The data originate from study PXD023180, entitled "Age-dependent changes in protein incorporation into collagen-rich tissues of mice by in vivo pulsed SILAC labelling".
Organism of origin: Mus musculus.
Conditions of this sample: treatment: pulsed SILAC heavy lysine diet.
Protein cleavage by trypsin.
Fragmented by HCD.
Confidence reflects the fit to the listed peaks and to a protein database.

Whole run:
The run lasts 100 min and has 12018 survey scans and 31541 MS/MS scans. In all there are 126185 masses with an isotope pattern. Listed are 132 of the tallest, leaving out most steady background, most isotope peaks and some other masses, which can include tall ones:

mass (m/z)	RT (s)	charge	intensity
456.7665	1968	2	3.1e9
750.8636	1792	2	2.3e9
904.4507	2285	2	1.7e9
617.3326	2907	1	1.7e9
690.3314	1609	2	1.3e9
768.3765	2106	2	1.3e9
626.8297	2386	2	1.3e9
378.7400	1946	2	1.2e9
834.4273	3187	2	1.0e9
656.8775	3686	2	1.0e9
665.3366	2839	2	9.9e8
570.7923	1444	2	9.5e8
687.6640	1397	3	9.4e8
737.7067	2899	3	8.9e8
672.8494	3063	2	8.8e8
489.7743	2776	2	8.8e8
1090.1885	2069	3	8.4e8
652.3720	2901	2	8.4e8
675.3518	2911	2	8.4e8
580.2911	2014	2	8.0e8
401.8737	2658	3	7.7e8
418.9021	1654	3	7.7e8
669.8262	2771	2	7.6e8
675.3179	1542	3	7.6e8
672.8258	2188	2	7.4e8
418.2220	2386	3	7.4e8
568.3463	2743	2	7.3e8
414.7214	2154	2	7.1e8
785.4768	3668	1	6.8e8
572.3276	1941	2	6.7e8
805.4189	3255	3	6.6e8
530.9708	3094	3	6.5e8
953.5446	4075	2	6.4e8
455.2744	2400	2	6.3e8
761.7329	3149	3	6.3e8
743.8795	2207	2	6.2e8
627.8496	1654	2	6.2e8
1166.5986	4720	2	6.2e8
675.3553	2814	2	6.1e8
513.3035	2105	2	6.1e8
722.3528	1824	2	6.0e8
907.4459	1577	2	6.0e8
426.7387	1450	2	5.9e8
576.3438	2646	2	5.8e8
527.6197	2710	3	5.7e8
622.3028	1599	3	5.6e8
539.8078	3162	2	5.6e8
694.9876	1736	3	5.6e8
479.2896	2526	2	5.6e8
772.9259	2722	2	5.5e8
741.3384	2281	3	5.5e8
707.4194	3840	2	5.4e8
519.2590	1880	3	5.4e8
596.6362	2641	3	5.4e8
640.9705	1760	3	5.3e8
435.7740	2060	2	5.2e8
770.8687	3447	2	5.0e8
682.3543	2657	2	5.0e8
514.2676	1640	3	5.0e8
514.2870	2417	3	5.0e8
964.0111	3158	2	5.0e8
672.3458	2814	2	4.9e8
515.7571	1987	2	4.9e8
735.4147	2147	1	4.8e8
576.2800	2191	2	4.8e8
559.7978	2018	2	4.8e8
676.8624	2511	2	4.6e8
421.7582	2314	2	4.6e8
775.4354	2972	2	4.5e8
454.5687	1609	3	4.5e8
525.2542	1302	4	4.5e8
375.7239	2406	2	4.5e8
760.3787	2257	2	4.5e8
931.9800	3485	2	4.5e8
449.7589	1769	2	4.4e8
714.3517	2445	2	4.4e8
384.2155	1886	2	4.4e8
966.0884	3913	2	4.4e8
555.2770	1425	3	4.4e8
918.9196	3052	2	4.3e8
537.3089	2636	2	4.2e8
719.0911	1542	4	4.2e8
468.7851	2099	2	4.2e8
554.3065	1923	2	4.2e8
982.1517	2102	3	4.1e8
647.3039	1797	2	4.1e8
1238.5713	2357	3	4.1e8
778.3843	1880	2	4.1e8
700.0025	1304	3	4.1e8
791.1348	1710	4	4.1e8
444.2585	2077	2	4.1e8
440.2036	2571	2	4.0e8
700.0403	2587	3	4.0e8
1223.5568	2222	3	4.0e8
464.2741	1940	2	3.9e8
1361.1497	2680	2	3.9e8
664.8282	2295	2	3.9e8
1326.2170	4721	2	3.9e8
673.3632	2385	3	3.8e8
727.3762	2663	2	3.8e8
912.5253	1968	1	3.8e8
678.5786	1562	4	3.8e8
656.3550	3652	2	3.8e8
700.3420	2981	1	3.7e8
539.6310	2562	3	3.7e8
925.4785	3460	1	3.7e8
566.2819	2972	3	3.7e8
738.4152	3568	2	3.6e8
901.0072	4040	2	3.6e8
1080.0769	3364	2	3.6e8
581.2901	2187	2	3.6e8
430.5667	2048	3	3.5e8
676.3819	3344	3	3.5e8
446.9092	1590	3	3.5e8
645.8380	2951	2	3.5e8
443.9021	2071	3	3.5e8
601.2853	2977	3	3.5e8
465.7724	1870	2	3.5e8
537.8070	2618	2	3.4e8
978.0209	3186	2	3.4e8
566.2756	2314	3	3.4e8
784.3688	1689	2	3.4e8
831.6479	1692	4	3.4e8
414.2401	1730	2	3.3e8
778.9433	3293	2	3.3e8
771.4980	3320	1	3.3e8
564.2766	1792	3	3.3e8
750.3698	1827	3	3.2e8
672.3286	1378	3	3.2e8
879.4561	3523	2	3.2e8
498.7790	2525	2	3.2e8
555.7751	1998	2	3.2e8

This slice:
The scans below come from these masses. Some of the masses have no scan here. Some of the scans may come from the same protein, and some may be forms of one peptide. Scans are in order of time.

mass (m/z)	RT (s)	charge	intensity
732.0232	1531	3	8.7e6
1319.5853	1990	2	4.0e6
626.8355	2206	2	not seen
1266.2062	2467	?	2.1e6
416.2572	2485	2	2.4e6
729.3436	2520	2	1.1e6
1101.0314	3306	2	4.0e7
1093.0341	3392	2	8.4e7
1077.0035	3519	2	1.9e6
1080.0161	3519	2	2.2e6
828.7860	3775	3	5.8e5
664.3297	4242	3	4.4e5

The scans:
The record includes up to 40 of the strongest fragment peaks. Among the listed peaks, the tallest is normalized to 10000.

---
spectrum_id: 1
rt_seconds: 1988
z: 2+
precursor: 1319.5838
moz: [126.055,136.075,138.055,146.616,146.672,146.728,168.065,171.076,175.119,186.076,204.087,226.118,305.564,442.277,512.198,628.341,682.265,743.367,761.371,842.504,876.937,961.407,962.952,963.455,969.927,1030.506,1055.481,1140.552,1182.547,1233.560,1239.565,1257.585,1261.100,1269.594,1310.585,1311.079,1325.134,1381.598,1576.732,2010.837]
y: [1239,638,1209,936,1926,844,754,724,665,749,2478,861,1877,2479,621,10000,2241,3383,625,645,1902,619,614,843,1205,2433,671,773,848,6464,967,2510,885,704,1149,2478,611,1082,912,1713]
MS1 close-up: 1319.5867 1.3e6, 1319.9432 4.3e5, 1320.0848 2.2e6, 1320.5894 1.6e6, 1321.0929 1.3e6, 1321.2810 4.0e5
Match: GDTGAQGLP[Oxidation]GPP[Oxidation]GEDGERGDDGEIGPR, unlikely, 35% / another sequence or form, likely, 65%
Fragment matches:
- int. P[Oxidation]G, 171.076
- y1, 175.119
- y4, 442.277
- int. PP[Oxidation]GED, 512.198
- y6, 628.341
- y7, 743.367
- y19-NH3 2+, 961.407
- y19 2+, 969.927
- y11-H2O, 1182.547
- y25 2+, 1233.560
- y12-H2O, 1239.565
- y12, 1257.585
- precursor-H2O 2+, 1310.585
- precursor-NH3 2+, 1311.079
- b15, 1381.598
- b21, 2010.837

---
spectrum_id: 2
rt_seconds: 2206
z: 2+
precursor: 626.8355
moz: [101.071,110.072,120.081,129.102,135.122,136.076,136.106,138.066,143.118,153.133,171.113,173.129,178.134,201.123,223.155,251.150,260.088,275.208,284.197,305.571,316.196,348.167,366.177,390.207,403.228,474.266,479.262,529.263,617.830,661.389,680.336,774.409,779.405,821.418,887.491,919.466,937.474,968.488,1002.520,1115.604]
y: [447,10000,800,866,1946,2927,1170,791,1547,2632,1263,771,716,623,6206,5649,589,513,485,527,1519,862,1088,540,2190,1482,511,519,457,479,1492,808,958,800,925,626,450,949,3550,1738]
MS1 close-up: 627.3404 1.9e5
Match: HLDLSNVASYK[Label:13C(6)], confident, 99%
Fragment matches:
- imm. H, 110.072
- y1-H2O, 135.122
- imm. Y, 136.076
- y1-NH3, 136.106
- int. VA-CO, 143.118
- y1, 153.133
- int. VA, 171.113
- int. LS-CO, 173.129
- int. LS, 201.123
- a2, 223.155
- b2, 251.150
- y2, 316.196
- b3-H2O, 348.167
- b3, 366.177
- b7 2+, 390.207
- y3, 403.228
- y4, 474.266
- b4, 479.262
- precursor-H2O 2+, 617.830
- b6, 680.336
- y7, 774.409
- b7, 779.405
- y8, 887.491
- b9-H2O, 919.466
- b9, 937.474
- y9, 1002.520
- y10, 1115.604

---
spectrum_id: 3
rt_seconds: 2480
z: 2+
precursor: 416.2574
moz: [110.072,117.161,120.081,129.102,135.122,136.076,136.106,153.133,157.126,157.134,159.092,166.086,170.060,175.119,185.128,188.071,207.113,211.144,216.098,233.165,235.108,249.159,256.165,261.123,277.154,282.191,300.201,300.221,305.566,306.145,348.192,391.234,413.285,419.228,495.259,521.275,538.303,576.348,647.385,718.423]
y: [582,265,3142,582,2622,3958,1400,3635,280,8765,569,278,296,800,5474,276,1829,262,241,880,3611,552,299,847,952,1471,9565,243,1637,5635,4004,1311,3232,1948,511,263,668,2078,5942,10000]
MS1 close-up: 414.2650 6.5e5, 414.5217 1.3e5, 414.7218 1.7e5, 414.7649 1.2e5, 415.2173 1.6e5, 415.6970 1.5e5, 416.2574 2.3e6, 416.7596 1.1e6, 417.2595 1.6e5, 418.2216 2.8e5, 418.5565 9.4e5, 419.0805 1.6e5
Match: IAAYLFK[Label:13C(6)], confident, 99%
Fragment matches:
- imm. F, 120.081
- y1-H2O, 135.122
- imm. Y, 136.076
- y1-NH3, 136.106
- y1, 153.133
- a2, 157.134
- b2, 185.128
- int. AY-CO, 207.113
- int. AY, 235.108
- int. YL-CO, 249.159
- b3, 256.165
- int. YL, 277.154
- y2-H2O, 282.191
- y2, 300.201
- int. AAY, 306.145
- int. AYL, 348.192
- a4, 391.234
- y3, 413.285
- b4, 419.228
- int. AYLF, 495.259
- y4, 576.348
- y5, 647.385
- y6, 718.423

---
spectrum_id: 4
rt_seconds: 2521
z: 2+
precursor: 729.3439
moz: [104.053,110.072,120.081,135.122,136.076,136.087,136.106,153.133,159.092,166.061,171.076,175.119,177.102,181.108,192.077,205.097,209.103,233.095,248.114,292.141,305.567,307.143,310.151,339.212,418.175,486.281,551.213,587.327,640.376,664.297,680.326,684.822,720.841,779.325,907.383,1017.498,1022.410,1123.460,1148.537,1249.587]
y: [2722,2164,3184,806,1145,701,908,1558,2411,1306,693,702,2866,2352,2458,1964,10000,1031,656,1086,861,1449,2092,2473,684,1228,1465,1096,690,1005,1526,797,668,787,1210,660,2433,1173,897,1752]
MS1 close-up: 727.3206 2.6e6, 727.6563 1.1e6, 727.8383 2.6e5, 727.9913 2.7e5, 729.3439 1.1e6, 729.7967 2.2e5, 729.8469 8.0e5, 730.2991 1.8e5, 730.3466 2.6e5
Match: AHTMTDDVTFWK[Label:13C(6)], confident, 99%
Fragment matches:
- imm. M, 104.053
- imm. H, 110.072
- imm. F, 120.081
- y1-H2O, 135.122
- y1-NH3, 136.106
- y1, 153.133
- imm. W, 159.092
- a2, 181.108
- int. TM-CO, 205.097
- b2, 209.103
- int. TM, 233.095
- b3-H2O, 292.141
- b3, 310.151
- y2, 339.212
- y3, 486.281
- y4, 587.327
- y11-H2O 2+, 684.822
- y8, 1017.498
- y9, 1148.537
- y10, 1249.587

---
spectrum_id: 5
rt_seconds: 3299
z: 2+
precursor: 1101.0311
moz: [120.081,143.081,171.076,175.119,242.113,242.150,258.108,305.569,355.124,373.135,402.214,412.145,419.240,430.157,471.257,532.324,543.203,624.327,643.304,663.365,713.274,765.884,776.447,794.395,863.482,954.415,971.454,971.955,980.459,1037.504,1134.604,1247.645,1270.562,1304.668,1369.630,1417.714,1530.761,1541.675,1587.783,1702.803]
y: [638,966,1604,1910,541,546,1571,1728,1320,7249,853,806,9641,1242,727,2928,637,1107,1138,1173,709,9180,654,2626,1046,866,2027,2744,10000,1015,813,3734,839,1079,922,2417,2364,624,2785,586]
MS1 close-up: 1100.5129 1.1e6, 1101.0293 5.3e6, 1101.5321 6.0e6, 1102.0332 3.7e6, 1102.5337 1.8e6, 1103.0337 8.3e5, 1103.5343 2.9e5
Match: AGLP[Oxidation]GSDGP[Oxidation]P[Oxidation]GP[Oxidation]P[Oxidation]GTSLMLPFR, likely, 70% / another sequence or form, unlikely, 30%
Fragment matches:
- imm. F, 120.081
- int. P[Oxidation]G-CO, 143.081
- int. P[Oxidation]G, 171.076
- y1, 175.119
- b3, 242.150
- int. P[Oxidation]GS, 258.108
- int. P[Oxidation]GSD, 373.135
- y3-NH3, 402.214
- y3, 419.240
- int. P[Oxidation]GSDG, 430.157
- y4, 532.324
- int. P[Oxidation]GSDGP[Oxidation], 543.203
- y11 2+, 624.327
- y5, 663.365
- y14 2+, 765.884
- y6, 776.447
- y15 2+, 794.395
- y7, 863.482
- b11, 954.415
- y19-H2O 2+, 971.454
- y19-NH3 2+, 971.955
- y19 2+, 980.459
- y10, 1134.604
- y11, 1247.645
- y12, 1304.668
- y13, 1417.714
- y14, 1530.761
- y15, 1587.783
- y16, 1702.803

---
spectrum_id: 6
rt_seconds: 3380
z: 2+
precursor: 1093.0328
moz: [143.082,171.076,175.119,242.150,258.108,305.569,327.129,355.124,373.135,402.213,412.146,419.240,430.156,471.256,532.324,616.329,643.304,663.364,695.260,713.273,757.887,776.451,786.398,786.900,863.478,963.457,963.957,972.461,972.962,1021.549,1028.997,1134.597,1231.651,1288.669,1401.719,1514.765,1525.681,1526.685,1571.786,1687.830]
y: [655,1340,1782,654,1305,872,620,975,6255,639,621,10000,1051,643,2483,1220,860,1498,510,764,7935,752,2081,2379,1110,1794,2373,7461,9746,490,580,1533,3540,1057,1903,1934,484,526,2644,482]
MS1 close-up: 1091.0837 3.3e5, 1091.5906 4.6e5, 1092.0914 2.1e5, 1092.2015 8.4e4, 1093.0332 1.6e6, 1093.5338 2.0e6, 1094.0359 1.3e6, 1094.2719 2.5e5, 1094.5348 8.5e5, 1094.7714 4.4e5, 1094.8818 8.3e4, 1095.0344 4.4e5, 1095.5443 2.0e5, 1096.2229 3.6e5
Match: AGLP[Oxidation]GSDGP[Oxidation]P[Oxidation]GPP[Oxidation]GTSLMLPFR, likely, 70% / another sequence or form, unlikely, 30%
Fragment matches:
- int. P[Oxidation]G-CO, 143.082
- int. P[Oxidation]G, 171.076
- y1, 175.119
- b3, 242.150
- int. P[Oxidation]GS, 258.108
- int. P[Oxidation]GSD, 373.135
- y3-NH3, 402.213
- y3, 419.240
- int. P[Oxidation]GSDG, 430.156
- y4, 532.324
- y11 2+, 616.329
- y5, 663.364
- y14 2+, 757.887
- y6, 776.451
- y15 2+, 786.398
- y15 2+ 13C, 786.900
- y7, 863.478
- y19-H2O 2+, 963.457
- y19-NH3 2+, 963.957
- y19 2+, 972.461
- y19 2+ 13C, 972.962
- y9, 1021.549
- y20 2+, 1028.997
- y10, 1134.597
- y11, 1231.651
- y12, 1288.669
- y13, 1401.719
- y14, 1514.765
- y15, 1571.786

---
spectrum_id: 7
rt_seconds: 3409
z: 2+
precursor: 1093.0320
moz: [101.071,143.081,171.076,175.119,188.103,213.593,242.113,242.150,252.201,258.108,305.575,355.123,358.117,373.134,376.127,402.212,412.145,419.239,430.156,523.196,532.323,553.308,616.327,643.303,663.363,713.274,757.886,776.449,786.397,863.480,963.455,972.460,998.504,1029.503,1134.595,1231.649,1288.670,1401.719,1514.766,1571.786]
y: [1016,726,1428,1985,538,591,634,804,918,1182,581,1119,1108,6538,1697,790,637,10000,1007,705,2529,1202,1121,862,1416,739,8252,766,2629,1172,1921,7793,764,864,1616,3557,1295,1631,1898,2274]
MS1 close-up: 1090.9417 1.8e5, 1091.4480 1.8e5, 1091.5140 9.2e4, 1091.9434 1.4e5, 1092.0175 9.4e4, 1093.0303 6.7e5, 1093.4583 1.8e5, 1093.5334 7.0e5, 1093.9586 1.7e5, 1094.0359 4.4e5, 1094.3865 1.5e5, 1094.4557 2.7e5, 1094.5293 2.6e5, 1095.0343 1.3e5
Match: AGLP[Oxidation]GSDGP[Oxidation]P[Oxidation]GPP[Oxidation]GTSLMLPFR, likely, 70% / another sequence or form, unlikely, 30%
Fragment matches:
- a2, 101.071
- int. P[Oxidation]G-CO, 143.081
- int. P[Oxidation]G, 171.076
- y1, 175.119
- b3, 242.150
- int. P[Oxidation]GS, 258.108
- int. P[Oxidation]GSD, 373.134
- y3-NH3, 402.212
- y3, 419.239
- int. P[Oxidation]GSDG, 430.156
- y4, 532.323
- y11 2+, 616.327
- y5, 663.363
- y14 2+, 757.886
- y6, 776.449
- y15 2+, 786.397
- y7, 863.480
- y19-H2O 2+, 963.455
- y19 2+, 972.460
- y10, 1134.595
- y11, 1231.649
- y12, 1288.670
- y13, 1401.719
- y14, 1514.766
- y15, 1571.786

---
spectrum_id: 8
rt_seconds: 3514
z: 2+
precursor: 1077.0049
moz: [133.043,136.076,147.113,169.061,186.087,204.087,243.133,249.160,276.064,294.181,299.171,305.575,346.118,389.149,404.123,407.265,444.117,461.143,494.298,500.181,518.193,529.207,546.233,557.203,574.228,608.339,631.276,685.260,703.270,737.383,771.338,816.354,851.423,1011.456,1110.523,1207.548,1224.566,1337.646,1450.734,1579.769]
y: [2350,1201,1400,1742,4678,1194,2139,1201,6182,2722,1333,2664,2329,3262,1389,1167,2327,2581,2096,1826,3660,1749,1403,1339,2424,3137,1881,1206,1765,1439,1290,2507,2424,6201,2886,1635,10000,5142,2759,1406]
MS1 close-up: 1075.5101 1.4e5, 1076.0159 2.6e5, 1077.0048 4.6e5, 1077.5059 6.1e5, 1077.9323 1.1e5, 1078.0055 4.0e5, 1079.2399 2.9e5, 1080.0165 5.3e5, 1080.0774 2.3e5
Match: GQC[Carbamidomethyl]DLELINVC[Carbamidomethyl]NENSLFK, confident, 99%
Fragment matches:
- imm. C(cam), 133.043
- y1, 147.113
- b2-NH3, 169.061
- b2, 186.087
- int. LE, 243.133
- int. C[Carbamidomethyl]D, 276.064
- y2, 294.181
- b3, 346.118
- int. C[Carbamidomethyl]DL, 389.149
- int. QC[Carbamidomethyl]D, 404.123
- y3, 407.265
- b4-NH3, 444.117
- b4, 461.143
- y4, 494.298
- int. C[Carbamidomethyl]DLE, 518.193
- a5, 546.233
- b5-NH3, 557.203
- b5, 574.228
- y5, 608.339
- b6-H2O, 685.260
- b6, 703.270
- y6, 737.383
- b7, 816.354
- y7, 851.423
- y8, 1011.456
- y9, 1110.523
- y10-NH3, 1207.548
- y10, 1224.566
- y11, 1337.646
- y12, 1450.734
- y13, 1579.769

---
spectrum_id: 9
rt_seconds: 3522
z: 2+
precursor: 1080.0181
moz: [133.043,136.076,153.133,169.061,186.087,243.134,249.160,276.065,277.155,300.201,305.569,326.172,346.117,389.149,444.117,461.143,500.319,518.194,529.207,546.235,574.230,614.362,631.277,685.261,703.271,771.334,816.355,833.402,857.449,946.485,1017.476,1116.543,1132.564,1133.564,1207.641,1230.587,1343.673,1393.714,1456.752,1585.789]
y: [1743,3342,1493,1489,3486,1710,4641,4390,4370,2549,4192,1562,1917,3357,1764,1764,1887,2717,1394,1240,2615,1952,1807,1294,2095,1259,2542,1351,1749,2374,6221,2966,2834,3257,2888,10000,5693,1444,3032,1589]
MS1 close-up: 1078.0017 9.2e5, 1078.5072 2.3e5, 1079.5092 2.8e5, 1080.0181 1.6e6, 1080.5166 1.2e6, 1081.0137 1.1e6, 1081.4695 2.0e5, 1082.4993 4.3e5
Compared with scan 8, this peptide measures about 6.03 Da heavier. Recurring here: that scan's b2, b3, b4, b5, b6 and b7. Shifted by that mass: scan 8's y2 to 300.201, y4 to 500.319, y5 to 614.362, y7 to 857.449, y8 to 1017.476.
Match: GQC[Carbamidomethyl]DLELINVC[Carbamidomethyl]NENSLFK[Label:13C(6)], confident, 99%
Fragment matches:
- imm. C(cam), 133.043
- y1, 153.133
- b2-NH3, 169.061
- b2, 186.087
- int. LE, 243.134
- int. C[Carbamidomethyl]D, 276.065
- y2, 300.201
- b3, 346.117
- int. C[Carbamidomethyl]DL, 389.149
- b4-NH3, 444.117
- b4, 461.143
- y4, 500.319
- int. C[Carbamidomethyl]DLE, 518.194
- a5, 546.235
- b5, 574.230
- y5, 614.362
- b6-H2O, 685.261
- b6, 703.271
- b7, 816.355
- y7, 857.449
- y8, 1017.476
- y9, 1116.543
- y10, 1230.587
- y11, 1343.673
- y12, 1456.752
- y13, 1585.789

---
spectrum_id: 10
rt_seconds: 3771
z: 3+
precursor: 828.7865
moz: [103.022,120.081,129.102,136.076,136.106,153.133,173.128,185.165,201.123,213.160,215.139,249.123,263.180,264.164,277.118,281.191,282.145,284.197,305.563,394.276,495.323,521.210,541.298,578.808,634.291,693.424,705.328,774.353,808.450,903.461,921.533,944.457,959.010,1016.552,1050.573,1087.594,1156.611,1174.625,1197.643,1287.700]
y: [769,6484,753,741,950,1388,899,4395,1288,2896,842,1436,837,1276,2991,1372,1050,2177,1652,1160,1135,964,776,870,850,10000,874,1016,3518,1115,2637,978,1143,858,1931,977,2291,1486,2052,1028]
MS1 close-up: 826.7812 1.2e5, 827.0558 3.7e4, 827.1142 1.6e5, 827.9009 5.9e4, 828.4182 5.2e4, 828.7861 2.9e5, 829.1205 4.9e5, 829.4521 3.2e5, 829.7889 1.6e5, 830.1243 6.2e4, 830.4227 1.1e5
Match: LVAVPHGNDIASLFELDPTTLQK[Label:13C(6)], confident, 99%
Fragment matches:
- imm. F, 120.081
- y1-NH3, 136.106
- y1, 153.133
- int. SL-CO, 173.128
- a2, 185.165
- int. SL, 201.123
- b2, 213.160
- int. TL, 215.139
- int. FE-CO, 249.123
- y2-H2O, 263.180
- y2-NH3, 264.164
- int. FE, 277.118
- y2, 281.191
- b3, 284.197
- y3, 394.276
- y4, 495.323
- int. PHGND, 521.210
- int. PTTLQ, 541.298
- b12-H2O 2+, 578.808
- int. PHGNDI, 634.291
- y6, 693.424
- y7, 808.450
- b9, 903.461
- y8, 921.533
- b10, 1016.552
- y9, 1050.573
- b11, 1087.594
- b12-H2O, 1156.611
- b12, 1174.625
- y10, 1197.643
- b13, 1287.700

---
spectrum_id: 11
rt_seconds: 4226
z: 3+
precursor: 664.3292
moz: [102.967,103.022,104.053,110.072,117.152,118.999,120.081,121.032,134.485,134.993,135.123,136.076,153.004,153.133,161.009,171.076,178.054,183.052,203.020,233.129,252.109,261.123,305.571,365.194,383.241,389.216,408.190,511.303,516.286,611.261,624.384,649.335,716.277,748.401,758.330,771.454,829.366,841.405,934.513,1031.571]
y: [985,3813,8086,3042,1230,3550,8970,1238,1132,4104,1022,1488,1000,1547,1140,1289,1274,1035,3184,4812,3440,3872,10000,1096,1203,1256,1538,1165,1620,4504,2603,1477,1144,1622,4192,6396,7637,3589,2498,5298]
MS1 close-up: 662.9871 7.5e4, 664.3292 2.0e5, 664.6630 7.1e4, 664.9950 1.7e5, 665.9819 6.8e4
Match: HNIMDFAMPYFIQVMK[Label:13C(6)], confident, 99%
Fragment matches:
- imm. M, 104.053
- imm. H, 110.072
- imm. F, 120.081
- y1-H2O, 135.123
- imm. Y, 136.076
- y1, 153.133
- int. PY-CO, 233.129
- b2, 252.109
- int. PY, 261.123
- b3, 365.194
- y3, 383.241
- int. FIQ, 389.216
- int. PYF, 408.190
- y4, 511.303
- y8 2+, 516.286
- b5, 611.261
- y5, 624.384
- int. PYFIQ, 649.335
- int. PYFIQV, 748.401
- b6, 758.330
- y6, 771.454
- b7, 829.366
- y7, 934.513
- y8, 1031.571

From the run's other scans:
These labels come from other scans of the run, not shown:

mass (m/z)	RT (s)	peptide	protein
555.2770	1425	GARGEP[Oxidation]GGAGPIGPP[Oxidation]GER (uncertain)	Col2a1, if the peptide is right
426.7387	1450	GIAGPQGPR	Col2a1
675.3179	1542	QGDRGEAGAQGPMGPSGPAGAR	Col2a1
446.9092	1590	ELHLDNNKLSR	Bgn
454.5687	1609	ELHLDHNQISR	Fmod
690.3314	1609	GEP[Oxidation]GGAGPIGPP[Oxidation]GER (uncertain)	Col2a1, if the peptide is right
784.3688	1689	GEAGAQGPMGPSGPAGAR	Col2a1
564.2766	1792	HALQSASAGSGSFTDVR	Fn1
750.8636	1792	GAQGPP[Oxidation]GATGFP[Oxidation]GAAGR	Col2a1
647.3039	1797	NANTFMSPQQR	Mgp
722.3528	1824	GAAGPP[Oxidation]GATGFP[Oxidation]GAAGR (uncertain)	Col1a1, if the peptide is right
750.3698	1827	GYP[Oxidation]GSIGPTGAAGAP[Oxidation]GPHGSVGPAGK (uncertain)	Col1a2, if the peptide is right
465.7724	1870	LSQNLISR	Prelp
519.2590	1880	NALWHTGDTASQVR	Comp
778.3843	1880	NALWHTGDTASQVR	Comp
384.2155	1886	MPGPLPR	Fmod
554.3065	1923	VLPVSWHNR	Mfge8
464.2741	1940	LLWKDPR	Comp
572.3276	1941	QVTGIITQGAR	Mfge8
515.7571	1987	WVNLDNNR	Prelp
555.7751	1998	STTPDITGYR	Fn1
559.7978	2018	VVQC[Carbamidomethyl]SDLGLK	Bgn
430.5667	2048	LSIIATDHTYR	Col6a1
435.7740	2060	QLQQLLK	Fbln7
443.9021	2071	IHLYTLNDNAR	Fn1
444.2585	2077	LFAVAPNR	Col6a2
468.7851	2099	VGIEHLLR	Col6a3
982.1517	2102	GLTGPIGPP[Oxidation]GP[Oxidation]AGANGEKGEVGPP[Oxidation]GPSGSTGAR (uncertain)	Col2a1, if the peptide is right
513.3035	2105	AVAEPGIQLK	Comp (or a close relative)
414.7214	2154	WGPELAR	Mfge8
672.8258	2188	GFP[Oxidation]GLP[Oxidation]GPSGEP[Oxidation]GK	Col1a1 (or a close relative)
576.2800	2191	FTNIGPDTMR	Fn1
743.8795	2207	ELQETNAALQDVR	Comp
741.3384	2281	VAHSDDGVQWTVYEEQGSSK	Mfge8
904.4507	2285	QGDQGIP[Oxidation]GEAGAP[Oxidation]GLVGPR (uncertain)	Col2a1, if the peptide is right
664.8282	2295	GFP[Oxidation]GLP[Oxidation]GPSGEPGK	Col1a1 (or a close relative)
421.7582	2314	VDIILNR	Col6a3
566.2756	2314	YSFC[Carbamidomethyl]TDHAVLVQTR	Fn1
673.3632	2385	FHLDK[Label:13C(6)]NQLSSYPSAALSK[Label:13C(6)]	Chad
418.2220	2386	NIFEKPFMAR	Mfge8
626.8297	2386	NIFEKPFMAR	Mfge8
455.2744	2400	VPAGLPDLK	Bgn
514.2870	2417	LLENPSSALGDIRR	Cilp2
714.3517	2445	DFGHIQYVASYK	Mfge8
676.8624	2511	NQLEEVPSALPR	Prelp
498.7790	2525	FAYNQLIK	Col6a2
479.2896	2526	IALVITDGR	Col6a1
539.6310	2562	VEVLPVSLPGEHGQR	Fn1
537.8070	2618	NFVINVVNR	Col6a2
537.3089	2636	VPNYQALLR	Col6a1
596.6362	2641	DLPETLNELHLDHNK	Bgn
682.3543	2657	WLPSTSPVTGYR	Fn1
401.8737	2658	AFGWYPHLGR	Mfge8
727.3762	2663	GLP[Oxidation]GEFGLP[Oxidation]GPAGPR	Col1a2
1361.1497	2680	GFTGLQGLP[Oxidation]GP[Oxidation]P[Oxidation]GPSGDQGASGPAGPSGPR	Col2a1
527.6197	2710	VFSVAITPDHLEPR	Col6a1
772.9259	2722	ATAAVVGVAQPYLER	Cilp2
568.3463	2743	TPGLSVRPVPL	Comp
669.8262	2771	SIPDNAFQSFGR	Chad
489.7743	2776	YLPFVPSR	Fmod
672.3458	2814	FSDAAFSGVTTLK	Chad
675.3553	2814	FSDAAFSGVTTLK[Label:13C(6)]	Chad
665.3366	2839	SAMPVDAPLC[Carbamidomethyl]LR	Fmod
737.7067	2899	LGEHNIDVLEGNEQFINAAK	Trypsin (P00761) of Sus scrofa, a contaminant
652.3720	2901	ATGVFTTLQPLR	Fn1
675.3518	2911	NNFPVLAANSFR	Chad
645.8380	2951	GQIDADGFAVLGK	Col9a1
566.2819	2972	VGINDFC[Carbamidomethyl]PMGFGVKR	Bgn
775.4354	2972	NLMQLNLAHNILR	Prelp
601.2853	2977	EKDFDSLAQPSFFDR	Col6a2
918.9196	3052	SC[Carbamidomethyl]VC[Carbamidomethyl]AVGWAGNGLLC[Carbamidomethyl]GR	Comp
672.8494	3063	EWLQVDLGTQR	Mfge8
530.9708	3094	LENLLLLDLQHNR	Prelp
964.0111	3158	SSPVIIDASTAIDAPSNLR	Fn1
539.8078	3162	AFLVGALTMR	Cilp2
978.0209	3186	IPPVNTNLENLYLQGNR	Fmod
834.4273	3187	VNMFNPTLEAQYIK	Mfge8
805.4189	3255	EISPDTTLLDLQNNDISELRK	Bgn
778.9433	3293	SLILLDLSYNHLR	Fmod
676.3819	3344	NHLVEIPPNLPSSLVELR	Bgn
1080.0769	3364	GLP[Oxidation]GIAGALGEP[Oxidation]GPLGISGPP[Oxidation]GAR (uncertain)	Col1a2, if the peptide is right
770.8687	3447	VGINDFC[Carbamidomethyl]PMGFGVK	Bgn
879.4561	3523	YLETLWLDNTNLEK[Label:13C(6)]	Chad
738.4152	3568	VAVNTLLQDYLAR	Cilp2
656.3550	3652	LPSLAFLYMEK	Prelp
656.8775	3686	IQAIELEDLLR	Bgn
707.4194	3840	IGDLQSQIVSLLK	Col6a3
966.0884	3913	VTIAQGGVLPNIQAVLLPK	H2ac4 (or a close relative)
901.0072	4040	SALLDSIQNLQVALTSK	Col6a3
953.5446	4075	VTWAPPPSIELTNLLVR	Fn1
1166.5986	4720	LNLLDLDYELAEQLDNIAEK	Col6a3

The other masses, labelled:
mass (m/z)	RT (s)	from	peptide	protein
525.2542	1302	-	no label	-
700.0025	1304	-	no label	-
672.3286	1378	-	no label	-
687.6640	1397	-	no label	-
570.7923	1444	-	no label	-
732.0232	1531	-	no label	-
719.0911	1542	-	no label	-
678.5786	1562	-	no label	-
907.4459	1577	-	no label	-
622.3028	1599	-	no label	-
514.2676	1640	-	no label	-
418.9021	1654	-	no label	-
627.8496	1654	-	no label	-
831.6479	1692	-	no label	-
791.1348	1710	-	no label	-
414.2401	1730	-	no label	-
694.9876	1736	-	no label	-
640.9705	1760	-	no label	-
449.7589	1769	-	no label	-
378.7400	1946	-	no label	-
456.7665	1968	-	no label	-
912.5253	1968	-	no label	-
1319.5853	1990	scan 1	GDTGAQGLP[Oxidation]GPP[Oxidation]GEDGERGDDGEIGPR (only a guess)	Col11a2, if the peptide is right
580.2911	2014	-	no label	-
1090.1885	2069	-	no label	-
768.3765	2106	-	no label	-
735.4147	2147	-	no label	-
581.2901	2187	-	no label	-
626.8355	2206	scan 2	HLDLSNVASYK[Label:13C(6)]	Pacsin2
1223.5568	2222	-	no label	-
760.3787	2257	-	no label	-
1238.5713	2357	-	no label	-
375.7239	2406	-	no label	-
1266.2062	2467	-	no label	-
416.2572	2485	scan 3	IAAYLFK[Label:13C(6)]	Cltc
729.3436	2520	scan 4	AHTMTDDVTFWK[Label:13C(6)]	Cltc
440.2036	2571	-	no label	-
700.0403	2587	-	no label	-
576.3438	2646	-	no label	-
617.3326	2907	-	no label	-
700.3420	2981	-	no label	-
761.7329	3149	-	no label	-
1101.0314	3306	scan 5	AGLP[Oxidation]GSDGP[Oxidation]P[Oxidation]GP[Oxidation]P[Oxidation]GTSLMLPFR (uncertain)	Col11a2, if the peptide is right
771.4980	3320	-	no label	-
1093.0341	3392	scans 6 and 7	AGLP[Oxidation]GSDGP[Oxidation]P[Oxidation]GPP[Oxidation]GTSLMLPFR (uncertain)	Col11a2, if the peptide is right
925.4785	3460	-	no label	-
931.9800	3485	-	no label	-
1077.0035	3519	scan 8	GQC[Carbamidomethyl]DLELINVC[Carbamidomethyl]NENSLFK	Cltc
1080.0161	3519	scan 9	GQC[Carbamidomethyl]DLELINVC[Carbamidomethyl]NENSLFK[Label:13C(6)]	Cltc
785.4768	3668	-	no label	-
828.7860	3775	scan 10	LVAVPHGNDIASLFELDPTTLQK[Label:13C(6)]	Itpr3
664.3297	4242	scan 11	HNIMDFAMPYFIQVMK[Label:13C(6)]	Cltc
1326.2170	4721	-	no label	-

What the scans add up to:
- Scans 3, 4, 8, 9 and 11: 4 peptides of Clathrin heavy chain 1 (Cltc, Q68FD5). These scans cover residues 101-112, 924-941, 1510-1516 and 1589-1604 of its 1675 residues.